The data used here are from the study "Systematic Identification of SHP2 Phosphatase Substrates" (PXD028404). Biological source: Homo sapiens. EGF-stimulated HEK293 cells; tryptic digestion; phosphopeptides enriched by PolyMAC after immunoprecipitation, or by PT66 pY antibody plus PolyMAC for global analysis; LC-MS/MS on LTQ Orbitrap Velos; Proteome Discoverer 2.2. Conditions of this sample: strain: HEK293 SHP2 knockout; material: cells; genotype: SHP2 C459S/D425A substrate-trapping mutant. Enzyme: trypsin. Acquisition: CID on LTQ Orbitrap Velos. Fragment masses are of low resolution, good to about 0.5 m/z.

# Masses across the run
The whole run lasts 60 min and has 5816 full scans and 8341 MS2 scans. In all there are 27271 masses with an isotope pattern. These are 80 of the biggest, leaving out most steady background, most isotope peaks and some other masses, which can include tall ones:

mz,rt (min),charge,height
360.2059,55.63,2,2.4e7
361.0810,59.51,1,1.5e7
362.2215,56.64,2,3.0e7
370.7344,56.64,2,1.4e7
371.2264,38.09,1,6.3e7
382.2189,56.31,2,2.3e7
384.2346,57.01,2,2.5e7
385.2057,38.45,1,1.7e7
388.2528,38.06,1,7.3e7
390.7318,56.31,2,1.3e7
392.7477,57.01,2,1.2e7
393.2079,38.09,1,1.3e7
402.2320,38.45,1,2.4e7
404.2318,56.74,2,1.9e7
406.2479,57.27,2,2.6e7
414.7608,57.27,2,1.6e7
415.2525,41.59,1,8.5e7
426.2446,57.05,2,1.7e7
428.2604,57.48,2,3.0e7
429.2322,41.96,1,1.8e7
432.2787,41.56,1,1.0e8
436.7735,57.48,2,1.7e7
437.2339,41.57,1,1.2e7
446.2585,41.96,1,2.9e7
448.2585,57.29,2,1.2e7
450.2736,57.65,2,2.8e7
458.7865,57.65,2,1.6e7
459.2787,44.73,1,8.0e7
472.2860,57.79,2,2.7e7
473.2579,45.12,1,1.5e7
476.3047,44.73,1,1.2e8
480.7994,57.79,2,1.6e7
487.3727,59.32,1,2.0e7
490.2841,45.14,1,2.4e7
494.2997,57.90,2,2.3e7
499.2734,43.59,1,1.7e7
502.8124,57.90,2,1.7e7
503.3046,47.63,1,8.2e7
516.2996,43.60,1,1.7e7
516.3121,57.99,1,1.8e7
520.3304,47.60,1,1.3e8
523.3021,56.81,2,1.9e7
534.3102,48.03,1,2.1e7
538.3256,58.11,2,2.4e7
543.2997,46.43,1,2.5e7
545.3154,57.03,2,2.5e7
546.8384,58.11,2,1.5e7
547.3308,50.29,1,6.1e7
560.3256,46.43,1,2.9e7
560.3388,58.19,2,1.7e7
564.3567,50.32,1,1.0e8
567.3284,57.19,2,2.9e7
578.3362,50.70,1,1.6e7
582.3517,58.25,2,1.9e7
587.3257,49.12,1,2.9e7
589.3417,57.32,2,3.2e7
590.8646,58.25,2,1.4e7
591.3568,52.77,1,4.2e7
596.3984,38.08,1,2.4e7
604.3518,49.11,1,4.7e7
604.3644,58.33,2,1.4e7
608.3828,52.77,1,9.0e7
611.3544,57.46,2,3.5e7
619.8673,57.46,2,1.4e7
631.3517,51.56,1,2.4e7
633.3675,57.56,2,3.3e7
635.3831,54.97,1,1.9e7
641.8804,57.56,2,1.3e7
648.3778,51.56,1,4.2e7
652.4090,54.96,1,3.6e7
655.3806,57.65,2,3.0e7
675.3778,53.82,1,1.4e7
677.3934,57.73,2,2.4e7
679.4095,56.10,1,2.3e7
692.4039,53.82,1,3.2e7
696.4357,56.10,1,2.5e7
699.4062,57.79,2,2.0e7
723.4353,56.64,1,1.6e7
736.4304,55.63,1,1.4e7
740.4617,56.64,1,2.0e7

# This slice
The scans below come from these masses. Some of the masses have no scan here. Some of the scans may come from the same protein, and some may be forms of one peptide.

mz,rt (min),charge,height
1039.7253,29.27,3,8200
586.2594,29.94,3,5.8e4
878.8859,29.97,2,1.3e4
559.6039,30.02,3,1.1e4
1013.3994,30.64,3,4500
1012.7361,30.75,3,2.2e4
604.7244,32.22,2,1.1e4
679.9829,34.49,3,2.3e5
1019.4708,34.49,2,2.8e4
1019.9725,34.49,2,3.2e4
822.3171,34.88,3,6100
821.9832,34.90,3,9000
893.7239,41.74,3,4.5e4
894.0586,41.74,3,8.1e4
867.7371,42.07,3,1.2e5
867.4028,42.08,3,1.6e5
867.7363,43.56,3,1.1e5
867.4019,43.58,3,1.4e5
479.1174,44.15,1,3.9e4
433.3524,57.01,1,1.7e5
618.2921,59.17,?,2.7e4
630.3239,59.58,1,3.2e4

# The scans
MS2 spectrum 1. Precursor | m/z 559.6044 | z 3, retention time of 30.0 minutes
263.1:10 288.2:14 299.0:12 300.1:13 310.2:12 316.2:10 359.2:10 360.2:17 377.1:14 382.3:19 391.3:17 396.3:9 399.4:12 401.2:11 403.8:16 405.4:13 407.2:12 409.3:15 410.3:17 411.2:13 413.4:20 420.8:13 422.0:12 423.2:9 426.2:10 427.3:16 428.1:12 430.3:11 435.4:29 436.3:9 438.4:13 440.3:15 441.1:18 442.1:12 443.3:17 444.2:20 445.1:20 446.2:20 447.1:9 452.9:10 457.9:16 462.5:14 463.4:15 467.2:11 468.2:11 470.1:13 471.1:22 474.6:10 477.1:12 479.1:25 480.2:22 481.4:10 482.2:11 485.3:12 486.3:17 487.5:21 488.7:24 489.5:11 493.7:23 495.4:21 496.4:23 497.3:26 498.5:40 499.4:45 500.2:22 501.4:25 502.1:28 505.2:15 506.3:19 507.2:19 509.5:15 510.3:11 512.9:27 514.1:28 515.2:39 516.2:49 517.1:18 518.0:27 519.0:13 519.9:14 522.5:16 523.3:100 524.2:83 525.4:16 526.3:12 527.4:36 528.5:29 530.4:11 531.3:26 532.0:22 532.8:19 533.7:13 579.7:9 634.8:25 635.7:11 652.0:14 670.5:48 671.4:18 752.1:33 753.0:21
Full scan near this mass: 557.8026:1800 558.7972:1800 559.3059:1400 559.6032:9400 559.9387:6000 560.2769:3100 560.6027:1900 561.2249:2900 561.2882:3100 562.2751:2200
Fragment assignments:
| m/z | ion |
|---|---|
| 288.2 | y2 |
| 409.3 | b4 |
| 527.4 | y9++ |
| 531.3 | y4 |
| 670.5 | y12++ |
| 752.1 | y13++ or b14++ |
Possible sequences:
* SSYASQHSQLGQDLR, 0.90
Source protein: Plakophilin-4 (PKP4, Q99569)

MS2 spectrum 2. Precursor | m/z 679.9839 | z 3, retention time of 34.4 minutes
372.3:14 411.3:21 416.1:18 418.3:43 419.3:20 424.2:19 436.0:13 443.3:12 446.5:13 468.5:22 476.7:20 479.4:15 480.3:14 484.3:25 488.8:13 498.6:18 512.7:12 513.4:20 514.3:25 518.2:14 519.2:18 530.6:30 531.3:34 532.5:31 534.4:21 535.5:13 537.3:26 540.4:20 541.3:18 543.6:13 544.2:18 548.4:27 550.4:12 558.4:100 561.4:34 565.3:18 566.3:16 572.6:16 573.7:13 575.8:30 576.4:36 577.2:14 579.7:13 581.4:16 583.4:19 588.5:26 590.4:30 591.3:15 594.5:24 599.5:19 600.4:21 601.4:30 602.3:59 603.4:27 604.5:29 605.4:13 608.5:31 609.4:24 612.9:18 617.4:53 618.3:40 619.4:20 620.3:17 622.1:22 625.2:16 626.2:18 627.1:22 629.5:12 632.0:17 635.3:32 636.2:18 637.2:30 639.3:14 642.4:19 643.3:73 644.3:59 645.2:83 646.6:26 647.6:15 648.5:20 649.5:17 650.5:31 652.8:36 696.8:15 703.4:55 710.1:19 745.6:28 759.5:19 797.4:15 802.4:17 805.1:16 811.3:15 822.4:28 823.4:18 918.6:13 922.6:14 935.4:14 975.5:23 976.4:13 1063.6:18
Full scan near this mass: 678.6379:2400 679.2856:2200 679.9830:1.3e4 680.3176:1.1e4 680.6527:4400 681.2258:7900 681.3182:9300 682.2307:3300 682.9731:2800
Fragment assignments:
| m/z | ion |
|---|---|
| 418.3 | y2 |
| 468.5 | b9++ |
| 531.3 | y3 |
| 602.3 | y4 |
| 603.4 | y4 isotope |
| 604.5 | b12++ |
| 703.4 | y5 |
| 822.4 | b8 |
| 823.4 | b8 isotope |
| 935.4 | b9 |
| 975.5 | y8 |
| 976.4 | y8 isotope |
| 1063.6 | b10 |
Possible sequences:
* SPNHGTVELQGSQTALY(ph)R, 0.99
Source protein: Plakophilin-4 (PKP4, Q99569)

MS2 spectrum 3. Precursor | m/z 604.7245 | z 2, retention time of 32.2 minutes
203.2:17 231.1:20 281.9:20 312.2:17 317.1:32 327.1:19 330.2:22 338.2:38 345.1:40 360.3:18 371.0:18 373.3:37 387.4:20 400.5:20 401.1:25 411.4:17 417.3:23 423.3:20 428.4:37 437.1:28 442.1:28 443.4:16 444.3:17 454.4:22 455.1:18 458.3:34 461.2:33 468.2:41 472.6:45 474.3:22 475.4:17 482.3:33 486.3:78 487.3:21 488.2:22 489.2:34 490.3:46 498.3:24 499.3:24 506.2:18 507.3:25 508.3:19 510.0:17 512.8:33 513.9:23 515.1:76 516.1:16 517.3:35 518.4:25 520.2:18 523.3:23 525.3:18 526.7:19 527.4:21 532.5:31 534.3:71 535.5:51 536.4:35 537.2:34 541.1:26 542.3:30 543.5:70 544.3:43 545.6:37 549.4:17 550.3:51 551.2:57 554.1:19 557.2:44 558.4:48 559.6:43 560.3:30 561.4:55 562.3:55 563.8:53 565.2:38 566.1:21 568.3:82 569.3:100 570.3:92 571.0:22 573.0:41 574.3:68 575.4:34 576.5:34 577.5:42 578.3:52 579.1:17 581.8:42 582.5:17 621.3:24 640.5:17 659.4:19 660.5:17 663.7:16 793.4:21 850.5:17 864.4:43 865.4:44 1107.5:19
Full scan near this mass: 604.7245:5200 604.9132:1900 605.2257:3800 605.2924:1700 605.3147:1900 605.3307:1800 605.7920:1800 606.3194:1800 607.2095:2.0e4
Fragment assignments:
| m/z | ion |
|---|---|
| 317.1 | a2 |
| 327.1 | b2-H2O |
| 338.2 | y2 |
| 345.1 | b2 |
| 437.1 | y3 |
| 534.3 | y4 |
| 864.4 | y6 |
| 1107.5 | y7 |
Possible sequences:
* TY(ph)YS(ph)PVYR, 0.65
* TY(ph)Y(ph)SPVYR, 0.15
* T(ph)YY(ph)SPVYR, 0.10
Positional isomers that this scan does not fully resolve.
Source protein: Plakophilin-4 (PKP4, Q99569)

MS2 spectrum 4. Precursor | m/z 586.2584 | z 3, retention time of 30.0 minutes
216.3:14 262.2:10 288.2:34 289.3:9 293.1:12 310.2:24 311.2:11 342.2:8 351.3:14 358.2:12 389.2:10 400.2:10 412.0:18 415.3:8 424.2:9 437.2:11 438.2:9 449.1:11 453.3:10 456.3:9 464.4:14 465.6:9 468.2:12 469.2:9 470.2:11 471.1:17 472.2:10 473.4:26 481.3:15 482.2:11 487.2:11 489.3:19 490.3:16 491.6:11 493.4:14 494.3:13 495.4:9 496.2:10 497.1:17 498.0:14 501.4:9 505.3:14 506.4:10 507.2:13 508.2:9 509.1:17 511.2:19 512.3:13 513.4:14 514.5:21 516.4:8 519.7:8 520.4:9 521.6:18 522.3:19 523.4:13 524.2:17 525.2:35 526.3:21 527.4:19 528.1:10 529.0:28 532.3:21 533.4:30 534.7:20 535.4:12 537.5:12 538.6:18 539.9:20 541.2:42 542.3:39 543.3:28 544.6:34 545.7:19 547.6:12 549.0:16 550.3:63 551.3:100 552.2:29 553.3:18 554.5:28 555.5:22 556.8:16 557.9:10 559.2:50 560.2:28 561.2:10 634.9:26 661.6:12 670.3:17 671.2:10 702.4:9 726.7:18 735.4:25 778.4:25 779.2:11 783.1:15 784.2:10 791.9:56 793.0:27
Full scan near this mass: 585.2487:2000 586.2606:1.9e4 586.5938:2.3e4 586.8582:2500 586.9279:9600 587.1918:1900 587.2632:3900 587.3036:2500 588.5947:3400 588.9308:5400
Relative to scan 1, this peptide measures about 79.96 Da heavier. Shared peaks include scan 1's y2 and y12++. Moved by the same mass: that scan's b4 to 489.3.
Fragment assignments:
| m/z | ion |
|---|---|
| 288.2 | y2 |
| 415.3 | y7++ |
| 489.3 | b4 |
| 634.9 | y11++ |
| 670.3 | y12++ |
| 735.4 | b13++ |
| 791.9 | y13++ or b14++ |
Possible sequences:
* SSY(ph)ASQHSQLGQDLR, 0.90
Source protein: Plakophilin-4 (PKP4, Q99569)

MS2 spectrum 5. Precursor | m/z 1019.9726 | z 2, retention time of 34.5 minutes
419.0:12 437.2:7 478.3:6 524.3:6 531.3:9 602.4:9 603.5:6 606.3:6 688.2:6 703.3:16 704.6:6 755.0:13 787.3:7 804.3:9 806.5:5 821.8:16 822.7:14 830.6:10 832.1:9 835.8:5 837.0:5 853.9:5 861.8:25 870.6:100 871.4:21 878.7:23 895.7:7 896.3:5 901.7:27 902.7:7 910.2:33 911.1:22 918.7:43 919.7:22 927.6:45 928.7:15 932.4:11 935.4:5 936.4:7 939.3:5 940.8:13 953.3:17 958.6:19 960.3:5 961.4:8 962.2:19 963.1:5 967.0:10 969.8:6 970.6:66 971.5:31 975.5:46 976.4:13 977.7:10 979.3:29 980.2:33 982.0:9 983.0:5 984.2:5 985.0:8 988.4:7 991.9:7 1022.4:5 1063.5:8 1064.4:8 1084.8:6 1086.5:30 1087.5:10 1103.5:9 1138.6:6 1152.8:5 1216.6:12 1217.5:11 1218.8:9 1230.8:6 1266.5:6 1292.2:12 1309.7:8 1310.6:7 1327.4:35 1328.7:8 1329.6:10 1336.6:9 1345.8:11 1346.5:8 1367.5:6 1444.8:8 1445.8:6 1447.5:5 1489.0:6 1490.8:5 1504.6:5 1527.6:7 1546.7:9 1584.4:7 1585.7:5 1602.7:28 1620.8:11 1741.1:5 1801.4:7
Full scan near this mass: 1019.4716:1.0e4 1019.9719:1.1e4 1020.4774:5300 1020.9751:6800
Fragment assignments:
| m/z | ion |
|---|---|
| 531.3 | y3 |
| 602.4 | y4 |
| 703.3 | y5 |
| 804.3 | b8-H2O |
| 870.6 | y15++ |
| 918.7 | y7 or y16-H2O++ |
| 927.6 | y16++ |
| 932.4 | b17++ |
| 935.4 | b9 |
| 975.5 | y8 |
| 976.4 | y8 isotope |
| 1063.5 | b10 |
| 1086.5 | y9-NH3 |
| 1087.5 | y9-NH3 isotope |
| 1103.5 | y9 |
| 1216.6 | y10 |
| 1217.5 | y10 isotope |
| 1345.8 | y11 |
| 1444.8 | y12 |
| 1445.8 | y12 isotope |
| 1490.8 | b15-NH3 |
| 1527.6 | y13-H2O |
| 1602.7 | y14 |
| 1620.8 | b16 |
Possible sequences:
* SPNHGTVELQGSQTALY(ph)R with an M+1 precursor, 0.95
Source protein: Plakophilin-4 (PKP4, Q99569)

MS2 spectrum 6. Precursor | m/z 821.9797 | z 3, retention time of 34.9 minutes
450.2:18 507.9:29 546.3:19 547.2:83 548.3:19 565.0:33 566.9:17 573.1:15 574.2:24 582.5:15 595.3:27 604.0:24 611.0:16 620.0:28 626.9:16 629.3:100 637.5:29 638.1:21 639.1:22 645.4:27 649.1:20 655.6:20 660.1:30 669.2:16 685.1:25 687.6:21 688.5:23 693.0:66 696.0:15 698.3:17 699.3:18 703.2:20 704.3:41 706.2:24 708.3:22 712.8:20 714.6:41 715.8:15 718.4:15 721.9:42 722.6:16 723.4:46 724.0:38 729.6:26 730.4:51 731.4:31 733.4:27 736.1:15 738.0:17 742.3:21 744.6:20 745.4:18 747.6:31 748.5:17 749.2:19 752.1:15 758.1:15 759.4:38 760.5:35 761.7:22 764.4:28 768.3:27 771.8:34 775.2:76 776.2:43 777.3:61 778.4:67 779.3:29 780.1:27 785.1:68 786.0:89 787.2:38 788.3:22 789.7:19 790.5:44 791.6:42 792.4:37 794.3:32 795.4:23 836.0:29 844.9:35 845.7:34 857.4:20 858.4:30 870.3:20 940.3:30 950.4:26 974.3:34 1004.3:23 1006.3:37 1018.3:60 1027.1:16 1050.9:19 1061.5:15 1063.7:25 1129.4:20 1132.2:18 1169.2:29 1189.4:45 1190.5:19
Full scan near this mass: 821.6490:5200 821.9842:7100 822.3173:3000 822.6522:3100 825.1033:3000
Fragment assignments:
| m/z | ion |
|---|---|
| 547.2 | y3 |
| 548.3 | y3 isotope |
| 595.3 | b10++ |
| 660.1 | y4 |
| 723.4 | b12++ |
| 730.4 | y10++ |
| 775.2 | y5 |
| 776.2 | y5 isotope |
| 844.9 | b13++ |
| 857.4 | b7 |
| 1004.3 | b8 |
| 1006.3 | y14++ |
| 1018.3 | y6 |
| 1061.5 | b9 |
| 1063.7 | y15++ |
| 1132.2 | y16++ |
| 1189.4 | b10 |
| 1190.5 | b10 isotope |
Possible sequences:
* TVHDM(ox)EQFGQQQY(ph)DIY(ph)ER with an M+1 precursor, 0.85
* TVHDM(ox)EQFGQQQ(deam)Y(ph)DIY(ph)ER, 0.10
Deamidation and a 13C precursor both add about 1 Da.
Source protein: Plakophilin-4 (PKP4, Q99569)

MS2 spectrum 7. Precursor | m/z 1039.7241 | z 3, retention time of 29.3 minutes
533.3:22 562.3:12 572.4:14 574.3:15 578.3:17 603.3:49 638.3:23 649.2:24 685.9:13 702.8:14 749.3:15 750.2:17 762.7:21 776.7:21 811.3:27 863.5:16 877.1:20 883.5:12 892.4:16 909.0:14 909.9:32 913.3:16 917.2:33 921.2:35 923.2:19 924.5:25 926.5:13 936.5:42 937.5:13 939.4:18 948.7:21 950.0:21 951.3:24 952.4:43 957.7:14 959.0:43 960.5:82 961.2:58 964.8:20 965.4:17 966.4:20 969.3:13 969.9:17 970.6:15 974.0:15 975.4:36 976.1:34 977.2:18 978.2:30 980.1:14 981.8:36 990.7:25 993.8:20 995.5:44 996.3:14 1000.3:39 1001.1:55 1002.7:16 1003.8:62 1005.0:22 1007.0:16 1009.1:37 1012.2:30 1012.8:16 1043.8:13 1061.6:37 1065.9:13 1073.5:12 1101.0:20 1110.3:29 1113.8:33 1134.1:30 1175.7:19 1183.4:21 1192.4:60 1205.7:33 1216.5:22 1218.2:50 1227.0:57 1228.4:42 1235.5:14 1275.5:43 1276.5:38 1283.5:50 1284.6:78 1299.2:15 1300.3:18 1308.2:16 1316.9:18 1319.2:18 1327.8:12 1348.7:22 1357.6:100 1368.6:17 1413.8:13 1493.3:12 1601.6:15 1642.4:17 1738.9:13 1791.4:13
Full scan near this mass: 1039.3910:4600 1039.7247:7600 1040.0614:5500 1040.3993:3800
Fragment assignments:
| m/z | ion |
|---|---|
| 533.3 | b5-H2O |
| 776.7 | y7 |
| 917.2 | y16++ |
| 921.2 | b15++ |
| 960.5 | y17++ |
| 981.8 | y25+++ |
| 995.5 | b8 |
| 1061.6 | y19++ |
| 1183.4 | y20++ |
| 1227.0 | y21++ |
| 1275.5 | y12 |
| 1276.5 | y12 isotope |
| 1283.5 | y22++ |
| 1284.6 | b11 |
Possible sequences:
* SSTQM(ox)NSY(ph)SDSGY(ph)QEAGSFHNSQNVSK with an M+1 precursor, 0.40
* SSTQM(ox)NSY(ph)SDS(ph)GYQEAGSFHNSQNVSK with an M+1 precursor, 0.15
* SSTQM(ox)NSYSDS(ph)GY(ph)QEAGSFHNSQNVSK with an M+1 precursor, 0.10
* SSTQM(ox)NS(ph)YSDSGY(ph)QEAGSFHNSQNVSK with an M+1 precursor, 0.05
Positional isomers that this scan does not fully resolve.
Source protein: Plakophilin-4 (PKP4, Q99569), if the peptide is right

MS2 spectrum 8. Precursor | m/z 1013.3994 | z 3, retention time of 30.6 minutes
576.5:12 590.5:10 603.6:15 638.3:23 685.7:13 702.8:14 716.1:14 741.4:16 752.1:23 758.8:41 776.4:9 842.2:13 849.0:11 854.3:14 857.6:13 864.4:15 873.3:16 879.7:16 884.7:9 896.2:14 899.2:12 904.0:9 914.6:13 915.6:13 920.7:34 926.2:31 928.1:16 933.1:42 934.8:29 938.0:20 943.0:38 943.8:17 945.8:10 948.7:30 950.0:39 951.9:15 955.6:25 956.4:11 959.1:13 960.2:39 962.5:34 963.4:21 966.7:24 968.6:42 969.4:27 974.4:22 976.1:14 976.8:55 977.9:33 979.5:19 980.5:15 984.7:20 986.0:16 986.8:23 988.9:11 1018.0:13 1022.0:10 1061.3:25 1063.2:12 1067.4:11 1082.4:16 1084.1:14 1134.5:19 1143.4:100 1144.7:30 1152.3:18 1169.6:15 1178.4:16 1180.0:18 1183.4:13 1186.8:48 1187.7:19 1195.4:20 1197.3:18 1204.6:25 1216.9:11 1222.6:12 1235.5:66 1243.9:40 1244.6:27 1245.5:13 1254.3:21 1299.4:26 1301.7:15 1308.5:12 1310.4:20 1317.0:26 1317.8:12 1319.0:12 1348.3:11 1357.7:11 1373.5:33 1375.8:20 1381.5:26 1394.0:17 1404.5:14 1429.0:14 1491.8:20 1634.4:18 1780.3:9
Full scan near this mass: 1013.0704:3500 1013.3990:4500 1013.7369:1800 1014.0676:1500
Fragment assignments:
| m/z | ion |
|---|---|
| 702.8 | y13++ |
| 776.4 | y7 |
| 960.2 | y17++ |
| 988.9 | b18++ |
| 1018.0 | y18++ |
| 1061.3 | y19++ |
| 1143.4 | y20++ |
| 1186.8 | y21++ |
| 1204.6 | y11 or b11 |
| 1243.9 | y22++ |
| 1317.0 | y23++ |
| 1404.5 | y13 |
Possible sequences:
* SSTQM(ox)NSYSDSGY(ph)QEAGSFHNSQNVSK with an M+2 precursor, 0.60
* SSTQM(ox)NSY(ph)SDSGYQEAGSFHNSQNVSK with an M+2 precursor, 0.15
* SSTQM(ox)N(deam)SYS(ph)DSGYQEAGSFHNSQNVSK with an M+1 precursor, 0.05
Source protein: Plakophilin-4 (PKP4, Q99569)

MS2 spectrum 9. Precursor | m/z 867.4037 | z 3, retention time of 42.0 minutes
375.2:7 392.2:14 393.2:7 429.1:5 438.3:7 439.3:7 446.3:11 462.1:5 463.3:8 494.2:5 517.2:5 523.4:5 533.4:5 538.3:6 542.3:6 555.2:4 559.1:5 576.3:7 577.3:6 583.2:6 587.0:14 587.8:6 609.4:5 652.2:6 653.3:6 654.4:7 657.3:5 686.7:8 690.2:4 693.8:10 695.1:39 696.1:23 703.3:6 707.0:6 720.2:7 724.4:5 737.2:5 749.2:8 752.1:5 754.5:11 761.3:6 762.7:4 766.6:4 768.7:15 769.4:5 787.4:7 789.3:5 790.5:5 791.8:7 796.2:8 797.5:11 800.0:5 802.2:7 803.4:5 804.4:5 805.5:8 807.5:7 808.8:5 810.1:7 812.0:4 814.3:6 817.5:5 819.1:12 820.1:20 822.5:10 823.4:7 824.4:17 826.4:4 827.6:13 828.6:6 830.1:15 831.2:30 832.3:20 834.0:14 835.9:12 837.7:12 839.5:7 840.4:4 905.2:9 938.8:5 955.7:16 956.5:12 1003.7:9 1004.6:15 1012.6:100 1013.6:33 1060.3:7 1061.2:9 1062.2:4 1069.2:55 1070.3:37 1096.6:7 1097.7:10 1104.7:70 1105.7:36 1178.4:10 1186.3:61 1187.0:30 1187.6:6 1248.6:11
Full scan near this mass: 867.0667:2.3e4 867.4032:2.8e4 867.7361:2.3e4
Fragment assignments:
| m/z | ion |
|---|---|
| 392.2 | b3 |
| 463.3 | b4 |
| 576.3 | b5 |
| 587.0 | y8++ |
| 686.7 | y10++ |
| 690.2 | b6 |
| 768.7 | y11++ |
| 819.1 | y12++ |
| 905.2 | y14++ |
| 955.7 | y15++ |
| 1003.7 | y16-H2O++ |
| 1012.6 | y16++ |
| 1069.2 | y17++ |
| 1104.7 | y18++ |
| 1186.3 | y19++ |
Possible sequences:
* NNYALNTTATYAEPY(ph)RPIQYR with an M+1 precursor, 0.55
* NNYALNTTATYAEPYRPIQY(ph)R with an M+1 precursor, 0.40
Positional isomers that this scan does not fully resolve.
Source protein: Plakophilin-4 (PKP4, Q99569)

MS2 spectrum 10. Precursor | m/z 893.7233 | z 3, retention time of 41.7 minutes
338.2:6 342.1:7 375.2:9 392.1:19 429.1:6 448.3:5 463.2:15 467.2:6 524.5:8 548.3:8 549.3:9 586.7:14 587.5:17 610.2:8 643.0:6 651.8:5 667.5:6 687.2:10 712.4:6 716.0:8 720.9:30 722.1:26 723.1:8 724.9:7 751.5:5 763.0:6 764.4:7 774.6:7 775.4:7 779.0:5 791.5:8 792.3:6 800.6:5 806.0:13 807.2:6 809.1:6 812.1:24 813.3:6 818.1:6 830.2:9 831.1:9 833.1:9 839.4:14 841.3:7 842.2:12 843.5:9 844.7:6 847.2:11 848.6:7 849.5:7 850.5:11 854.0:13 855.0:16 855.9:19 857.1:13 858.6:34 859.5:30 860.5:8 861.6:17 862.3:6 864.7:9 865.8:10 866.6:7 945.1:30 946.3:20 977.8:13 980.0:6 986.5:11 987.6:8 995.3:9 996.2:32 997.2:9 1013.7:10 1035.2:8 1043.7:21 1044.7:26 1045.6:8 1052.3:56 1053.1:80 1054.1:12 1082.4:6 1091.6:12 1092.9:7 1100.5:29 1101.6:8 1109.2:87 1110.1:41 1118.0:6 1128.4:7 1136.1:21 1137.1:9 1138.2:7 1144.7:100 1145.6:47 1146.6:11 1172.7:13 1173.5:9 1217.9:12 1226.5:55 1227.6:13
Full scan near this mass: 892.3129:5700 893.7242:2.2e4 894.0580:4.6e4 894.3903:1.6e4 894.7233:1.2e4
Fragment assignments:
| m/z | ion |
|---|---|
| 338.2 | y2 |
| 375.2 | b3-NH3 |
| 392.1 | b3 |
| 448.3 | y3-H2O |
| 463.2 | b4 |
| 687.2 | y10++ |
| 791.5 | b7 |
| 855.9 | y20+++ |
| 858.6 | y12++ |
| 945.1 | y14++ |
| 1052.3 | y16++ |
| 1109.2 | y17++ |
| 1144.7 | y18++ |
| 1172.7 | y8 |
Possible sequences:
* NNYALNTTATY(ph)AEPY(ph)RPIQYR, 0.85
* NNYALNTTATY(ph)AEPYRPIQY(ph)R, 0.15
Positional isomers that this scan does not fully resolve.
Source protein: Plakophilin-4 (PKP4, Q99569)

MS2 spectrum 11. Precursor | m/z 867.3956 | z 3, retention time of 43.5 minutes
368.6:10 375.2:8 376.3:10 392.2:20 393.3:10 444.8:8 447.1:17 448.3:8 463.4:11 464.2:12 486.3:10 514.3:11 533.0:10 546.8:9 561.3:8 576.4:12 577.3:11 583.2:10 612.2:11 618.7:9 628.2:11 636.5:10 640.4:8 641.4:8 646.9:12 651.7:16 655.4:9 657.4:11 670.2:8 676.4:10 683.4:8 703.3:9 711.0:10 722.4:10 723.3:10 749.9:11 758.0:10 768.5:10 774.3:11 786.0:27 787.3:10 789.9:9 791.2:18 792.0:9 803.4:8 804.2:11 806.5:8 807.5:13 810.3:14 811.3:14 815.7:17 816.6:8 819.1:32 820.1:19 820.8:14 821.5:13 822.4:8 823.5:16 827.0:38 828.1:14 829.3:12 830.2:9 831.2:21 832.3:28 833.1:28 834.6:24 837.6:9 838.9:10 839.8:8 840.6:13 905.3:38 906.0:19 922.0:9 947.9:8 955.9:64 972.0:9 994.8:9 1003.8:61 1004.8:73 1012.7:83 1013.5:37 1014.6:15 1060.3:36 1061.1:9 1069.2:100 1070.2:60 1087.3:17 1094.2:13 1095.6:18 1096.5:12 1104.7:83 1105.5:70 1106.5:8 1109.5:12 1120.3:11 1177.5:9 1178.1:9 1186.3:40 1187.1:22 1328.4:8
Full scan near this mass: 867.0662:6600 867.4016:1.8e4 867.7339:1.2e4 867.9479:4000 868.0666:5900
Fragment assignments:
| m/z | ion |
|---|---|
| 464.2 | b4 |
| 561.3 | y4-H2O |
| 646.9 | y10++ |
| 676.4 | y5 |
| 768.5 | y11++ |
| 774.3 | b7-H2O |
| 803.4 | b14++ |
| 819.1 | y12++ |
| 832.3 | y6 |
| 905.3 | y14++ |
| 955.9 | y15++ |
| 1012.7 | y16++ |
| 1069.2 | y17++ |
| 1104.7 | y18++ |
| 1186.3 | y19++ |
Possible sequences:
* NN(deam)YALNTTATY(ph)AEPYRPIQYR, 0.50
* N(deam)NYALNTTATY(ph)AEPYRPIQYR, 0.25
* NNYALN(deam)TTATY(ph)AEPYRPIQYR, 0.10
* NNYALNTTATY(ph)AEPYRPIQYR with an M+1 precursor, 0.10
Deamidation and a 13C precursor both add about 1 Da.
Source protein: Plakophilin-4 (PKP4, Q99569)

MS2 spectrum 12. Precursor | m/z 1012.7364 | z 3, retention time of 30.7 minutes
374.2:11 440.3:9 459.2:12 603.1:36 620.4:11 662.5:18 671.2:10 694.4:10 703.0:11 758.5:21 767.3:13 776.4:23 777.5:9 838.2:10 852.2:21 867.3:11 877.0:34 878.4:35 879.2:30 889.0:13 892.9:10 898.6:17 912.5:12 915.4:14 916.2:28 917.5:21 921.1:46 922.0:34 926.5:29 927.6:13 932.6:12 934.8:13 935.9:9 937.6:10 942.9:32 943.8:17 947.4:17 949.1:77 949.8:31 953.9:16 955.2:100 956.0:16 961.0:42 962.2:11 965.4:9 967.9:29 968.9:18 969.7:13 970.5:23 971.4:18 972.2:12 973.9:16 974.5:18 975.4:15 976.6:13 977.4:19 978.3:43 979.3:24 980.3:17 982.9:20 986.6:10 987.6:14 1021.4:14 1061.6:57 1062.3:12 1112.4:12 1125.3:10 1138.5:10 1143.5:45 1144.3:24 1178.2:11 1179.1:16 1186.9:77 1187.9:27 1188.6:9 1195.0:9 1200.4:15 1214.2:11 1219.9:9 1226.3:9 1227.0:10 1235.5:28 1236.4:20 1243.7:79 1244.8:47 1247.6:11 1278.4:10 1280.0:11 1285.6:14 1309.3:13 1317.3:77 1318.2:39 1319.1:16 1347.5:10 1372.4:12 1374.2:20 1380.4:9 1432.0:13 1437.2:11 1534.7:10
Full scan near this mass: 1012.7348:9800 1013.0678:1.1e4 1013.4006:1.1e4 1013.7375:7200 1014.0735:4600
Fragment assignments:
| m/z | ion |
|---|---|
| 603.1 | y11++ |
| 662.5 | y6 |
| 703.0 | y13++ |
| 776.4 | y7 |
| 777.5 | y7 isotope |
| 877.0 | y16++ |
| 878.4 | y23+++ |
| 955.2 | y25+++ |
| 978.3 | y18++ or b8-NH3 |
| 1021.4 | y19++ |
| 1186.9 | y21++ |
| 1243.7 | y22++ |
| 1317.3 | y23++ |
Possible sequences:
* SSTQM(ox)NSY(ph)SDSGYQEAGSFHNSQNVSK, 0.60
* SSTQM(ox)NSYSDS(ph)GYQEAGSFHNSQNVSK, 0.05
* SSTQM(ox)NS(ph)YSDSGYQEAGSFHNSQNVSK, 0.05
* SSTQM(ox)NSYS(ph)DSGYQEAGSFHNSQNVSK, 0.05
Positional isomers that this scan does not fully resolve.
Source protein: Plakophilin-4 (PKP4, Q99569), if the peptide is right

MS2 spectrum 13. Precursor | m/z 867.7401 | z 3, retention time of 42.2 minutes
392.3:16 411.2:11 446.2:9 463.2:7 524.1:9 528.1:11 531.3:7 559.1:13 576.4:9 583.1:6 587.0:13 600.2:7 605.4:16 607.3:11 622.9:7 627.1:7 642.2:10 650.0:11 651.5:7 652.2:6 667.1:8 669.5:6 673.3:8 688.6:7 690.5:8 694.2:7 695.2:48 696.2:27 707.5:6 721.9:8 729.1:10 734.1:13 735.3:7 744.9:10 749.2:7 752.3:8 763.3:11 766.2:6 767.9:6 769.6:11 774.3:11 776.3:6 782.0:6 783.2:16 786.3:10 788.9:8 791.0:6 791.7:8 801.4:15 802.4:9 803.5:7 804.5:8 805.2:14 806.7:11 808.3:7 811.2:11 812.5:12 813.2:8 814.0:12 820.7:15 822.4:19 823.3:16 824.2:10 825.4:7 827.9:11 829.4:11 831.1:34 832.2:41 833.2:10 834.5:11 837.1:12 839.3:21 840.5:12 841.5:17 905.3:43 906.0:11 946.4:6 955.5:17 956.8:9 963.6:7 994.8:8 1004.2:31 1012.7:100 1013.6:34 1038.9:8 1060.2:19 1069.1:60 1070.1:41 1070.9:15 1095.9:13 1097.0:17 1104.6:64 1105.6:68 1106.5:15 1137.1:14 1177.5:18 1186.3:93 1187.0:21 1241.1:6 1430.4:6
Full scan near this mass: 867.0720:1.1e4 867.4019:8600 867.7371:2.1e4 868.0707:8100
Fragment assignments:
| m/z | ion |
|---|---|
| 392.3 | b3 |
| 446.2 | b4-NH3 |
| 463.2 | b4 |
| 576.4 | b5 |
| 587.0 | y8++ |
| 605.4 | b11-H2O++ |
| 650.0 | b12++ |
| 651.5 | y9++ |
| 673.3 | b6-NH3 |
| 690.5 | b6 |
| 763.3 | b14++ or a7 |
| 774.3 | b7-NH3 |
| 905.3 | y14++ |
| 955.5 | y15++ |
| 963.6 | b9 |
| 1012.7 | y16++ |
| 1069.1 | y17++ |
| 1104.6 | y18++ |
| 1186.3 | y19++ |
Possible sequences:
* NNYALNTTATYAEPYRPIQY(ph)R with an M+2 precursor, 0.60
* NNYALNTTATYAEPY(ph)RPIQYR with an M+2 precursor, 0.35
Positional isomers that this scan does not fully resolve.
Source protein: Plakophilin-4 (PKP4, Q99569)

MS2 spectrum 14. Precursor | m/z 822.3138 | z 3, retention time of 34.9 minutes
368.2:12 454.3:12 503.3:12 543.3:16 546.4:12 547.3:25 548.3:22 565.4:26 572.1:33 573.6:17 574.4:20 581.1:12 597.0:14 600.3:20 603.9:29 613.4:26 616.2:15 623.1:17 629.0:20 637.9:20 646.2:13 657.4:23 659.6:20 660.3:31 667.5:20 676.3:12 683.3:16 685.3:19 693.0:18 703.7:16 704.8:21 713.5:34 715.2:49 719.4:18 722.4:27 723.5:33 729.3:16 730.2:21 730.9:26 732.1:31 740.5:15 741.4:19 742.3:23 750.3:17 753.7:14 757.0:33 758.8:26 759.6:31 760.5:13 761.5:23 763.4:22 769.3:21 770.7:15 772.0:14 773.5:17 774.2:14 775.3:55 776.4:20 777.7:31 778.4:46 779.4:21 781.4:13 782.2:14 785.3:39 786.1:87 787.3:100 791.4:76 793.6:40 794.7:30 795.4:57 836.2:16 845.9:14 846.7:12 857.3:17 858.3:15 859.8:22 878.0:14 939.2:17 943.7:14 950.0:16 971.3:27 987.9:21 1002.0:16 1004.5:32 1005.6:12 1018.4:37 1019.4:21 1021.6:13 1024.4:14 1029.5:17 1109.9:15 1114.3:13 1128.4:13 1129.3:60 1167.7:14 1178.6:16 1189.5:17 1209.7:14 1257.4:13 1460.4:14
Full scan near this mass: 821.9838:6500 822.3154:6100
Fragment assignments:
| m/z | ion |
|---|---|
| 547.3 | y3 |
| 600.3 | b5 |
| 637.9 | y8++ |
| 659.6 | b11++ |
| 660.3 | y4 |
| 723.5 | b12++ |
| 729.3 | b6 |
| 775.3 | y5 |
| 776.4 | y5 isotope |
| 857.3 | b7 |
| 1004.5 | b8 |
| 1005.6 | b8 isotope |
| 1018.4 | y6 |
| 1019.4 | y6 isotope |
| 1128.4 | y7-H2O |
| 1189.5 | b10 |
| 1257.4 | y8-NH3 |
Possible sequences:
* TVHDM(ox)EQFGQQQY(ph)DIY(ph)ER with an M+2 precursor, 0.75
* TVHDM(ox)EQFGQQ(deam)QY(ph)DIY(ph)ER with an M+1 precursor, 0.10
Deamidation and a 13C precursor both add about 1 Da.
Source protein: Plakophilin-4 (PKP4, Q99569)

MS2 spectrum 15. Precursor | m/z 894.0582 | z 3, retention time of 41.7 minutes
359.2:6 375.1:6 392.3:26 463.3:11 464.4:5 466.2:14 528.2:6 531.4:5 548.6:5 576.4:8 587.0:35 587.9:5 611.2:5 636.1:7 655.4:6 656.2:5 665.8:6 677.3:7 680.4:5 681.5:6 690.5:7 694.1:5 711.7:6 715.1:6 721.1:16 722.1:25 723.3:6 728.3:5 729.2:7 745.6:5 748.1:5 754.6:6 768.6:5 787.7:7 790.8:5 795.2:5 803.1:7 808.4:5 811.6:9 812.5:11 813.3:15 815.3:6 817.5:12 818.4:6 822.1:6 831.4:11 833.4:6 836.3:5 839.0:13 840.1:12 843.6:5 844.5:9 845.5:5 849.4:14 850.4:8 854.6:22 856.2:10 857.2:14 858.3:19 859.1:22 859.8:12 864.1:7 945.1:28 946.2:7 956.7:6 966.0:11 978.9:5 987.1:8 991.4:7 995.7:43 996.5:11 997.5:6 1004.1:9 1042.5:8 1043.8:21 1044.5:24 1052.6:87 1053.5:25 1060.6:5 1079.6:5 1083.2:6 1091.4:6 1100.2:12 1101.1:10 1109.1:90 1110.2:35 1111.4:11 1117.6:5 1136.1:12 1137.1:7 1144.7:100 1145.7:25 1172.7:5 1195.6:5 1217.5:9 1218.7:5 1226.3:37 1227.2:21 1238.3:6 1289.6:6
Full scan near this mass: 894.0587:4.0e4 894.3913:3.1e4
Fragment assignments:
| m/z | ion |
|---|---|
| 375.1 | b3-NH3 |
| 392.3 | b3 |
| 463.3 | b4 |
| 466.2 | y3 |
| 576.4 | b5 |
| 587.0 | y8++ |
| 808.4 | y11++ |
| 859.1 | y12++ |
| 945.1 | y14++ |
| 995.7 | y15++ |
| 1052.6 | y16++ |
| 1100.2 | y17-H2O++ |
| 1109.1 | y17++ |
| 1144.7 | y18++ |
| 1172.7 | y8 |
| 1226.3 | y19++ |
Possible sequences:
* NNYALNTTATY(ph)AEPY(ph)RPIQYR with an M+1 precursor, 0.70
* NNYALNTTATY(ph)AEPYRPIQY(ph)R with an M+1 precursor, 0.20
Positional isomers that this scan does not fully resolve.
Source protein: Plakophilin-4 (PKP4, Q99569)

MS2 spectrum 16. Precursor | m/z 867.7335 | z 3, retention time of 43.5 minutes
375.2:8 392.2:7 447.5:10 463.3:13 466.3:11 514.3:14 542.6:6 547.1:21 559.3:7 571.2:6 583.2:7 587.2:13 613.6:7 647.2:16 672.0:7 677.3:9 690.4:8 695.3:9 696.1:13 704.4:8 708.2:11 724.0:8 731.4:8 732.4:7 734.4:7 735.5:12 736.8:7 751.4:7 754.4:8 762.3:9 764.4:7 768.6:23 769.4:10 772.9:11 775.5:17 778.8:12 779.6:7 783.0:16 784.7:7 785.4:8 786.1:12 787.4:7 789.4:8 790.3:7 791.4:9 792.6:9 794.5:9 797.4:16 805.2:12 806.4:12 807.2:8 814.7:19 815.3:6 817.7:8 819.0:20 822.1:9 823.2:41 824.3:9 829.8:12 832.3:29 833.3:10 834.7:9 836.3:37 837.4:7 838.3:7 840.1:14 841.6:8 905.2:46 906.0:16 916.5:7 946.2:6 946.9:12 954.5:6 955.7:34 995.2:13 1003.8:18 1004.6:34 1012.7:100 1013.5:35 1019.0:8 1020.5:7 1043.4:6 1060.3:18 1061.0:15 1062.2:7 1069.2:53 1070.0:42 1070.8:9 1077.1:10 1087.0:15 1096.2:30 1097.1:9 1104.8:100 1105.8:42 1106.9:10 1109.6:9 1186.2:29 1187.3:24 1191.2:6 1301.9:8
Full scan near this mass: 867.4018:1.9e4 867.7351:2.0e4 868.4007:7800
Fragment assignments:
| m/z | ion |
|---|---|
| 375.2 | b3-NH3 |
| 392.2 | b3 |
| 463.3 | b4 |
| 466.3 | y3 |
| 559.3 | b5-NH3 |
| 647.2 | y10++ |
| 690.4 | b6 |
| 754.4 | b13++ |
| 768.6 | y11++ |
| 791.4 | b7 |
| 819.0 | y12++ |
| 832.3 | y6 |
| 833.3 | y6 isotope |
| 905.2 | y14++ |
| 955.7 | y15++ |
| 1012.7 | y16++ |
| 1069.2 | y17++ |
| 1104.8 | y18++ |
| 1186.2 | y19++ |
Possible sequences:
* NNYALNTTATY(ph)AEPYRPIQYR with an M+2 precursor, 0.80
* NNYALNTTATYAEPY(ph)RPIQYR with an M+2 precursor, 0.10
Positional isomers that this scan does not fully resolve.
Source protein: Plakophilin-4 (PKP4, Q99569)

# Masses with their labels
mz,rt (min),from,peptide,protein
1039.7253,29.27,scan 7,SSTQM(ox)NSY(ph)SDSGY(ph)QEAGSFHNSQNVSK with an M+1 precursor (only a guess),"PKP4, if the peptide is right"
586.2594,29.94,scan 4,SSY(ph)ASQHSQLGQDLR,PKP4
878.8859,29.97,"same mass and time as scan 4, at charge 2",SSY(ph)ASQHSQLGQDLR,PKP4
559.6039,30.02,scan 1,SSYASQHSQLGQDLR,PKP4
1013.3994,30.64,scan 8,SSTQM(ox)NSYSDSGY(ph)QEAGSFHNSQNVSK with an M+2 precursor (modification uncertain),PKP4
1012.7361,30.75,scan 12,SSTQM(ox)NSY(ph)SDSGYQEAGSFHNSQNVSK (uncertain),"PKP4, if the peptide is right"
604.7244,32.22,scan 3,TY(ph)YS(ph)PVYR (site uncertain),PKP4
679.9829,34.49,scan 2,SPNHGTVELQGSQTALY(ph)R,PKP4
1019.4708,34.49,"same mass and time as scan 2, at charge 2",SPNHGTVELQGSQTALY(ph)R,PKP4
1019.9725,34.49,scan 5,SPNHGTVELQGSQTALY(ph)R with an M+1 precursor,PKP4
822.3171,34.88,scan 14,TVHDM(ox)EQFGQQQY(ph)DIY(ph)ER with an M+2 precursor (uncertain),PKP4
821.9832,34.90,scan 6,TVHDM(ox)EQFGQQQY(ph)DIY(ph)ER with an M+1 precursor,PKP4
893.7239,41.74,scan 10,NNYALNTTATY(ph)AEPY(ph)RPIQYR (site uncertain),PKP4
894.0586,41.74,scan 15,NNYALNTTATY(ph)AEPY(ph)RPIQYR with an M+1 precursor (site uncertain),PKP4
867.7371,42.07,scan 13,NNYALNTTATYAEPYRPIQY(ph)R with an M+2 precursor (site uncertain),PKP4
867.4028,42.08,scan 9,NNYALNTTATYAEPY(ph)RPIQYR with an M+1 precursor (site uncertain),PKP4
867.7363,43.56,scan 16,NNYALNTTATY(ph)AEPYRPIQYR with an M+2 precursor (site uncertain),PKP4
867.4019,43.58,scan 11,NN(deam)YALNTTATY(ph)AEPYRPIQYR (uncertain),PKP4
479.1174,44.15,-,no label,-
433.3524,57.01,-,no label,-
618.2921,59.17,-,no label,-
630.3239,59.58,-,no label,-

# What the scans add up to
- Scans 1, 2, 3, 4, 5, 6, 8, 9, 10, 11, 13, 14, 15 and 16: 6 peptides of Plakophilin-4 (PKP4, Q99569). These scans cover residues 145-171, 357-374, 388-402, 419-444 and 468-488 of its 1192 residues. Scans 7 and 12 may belong here too.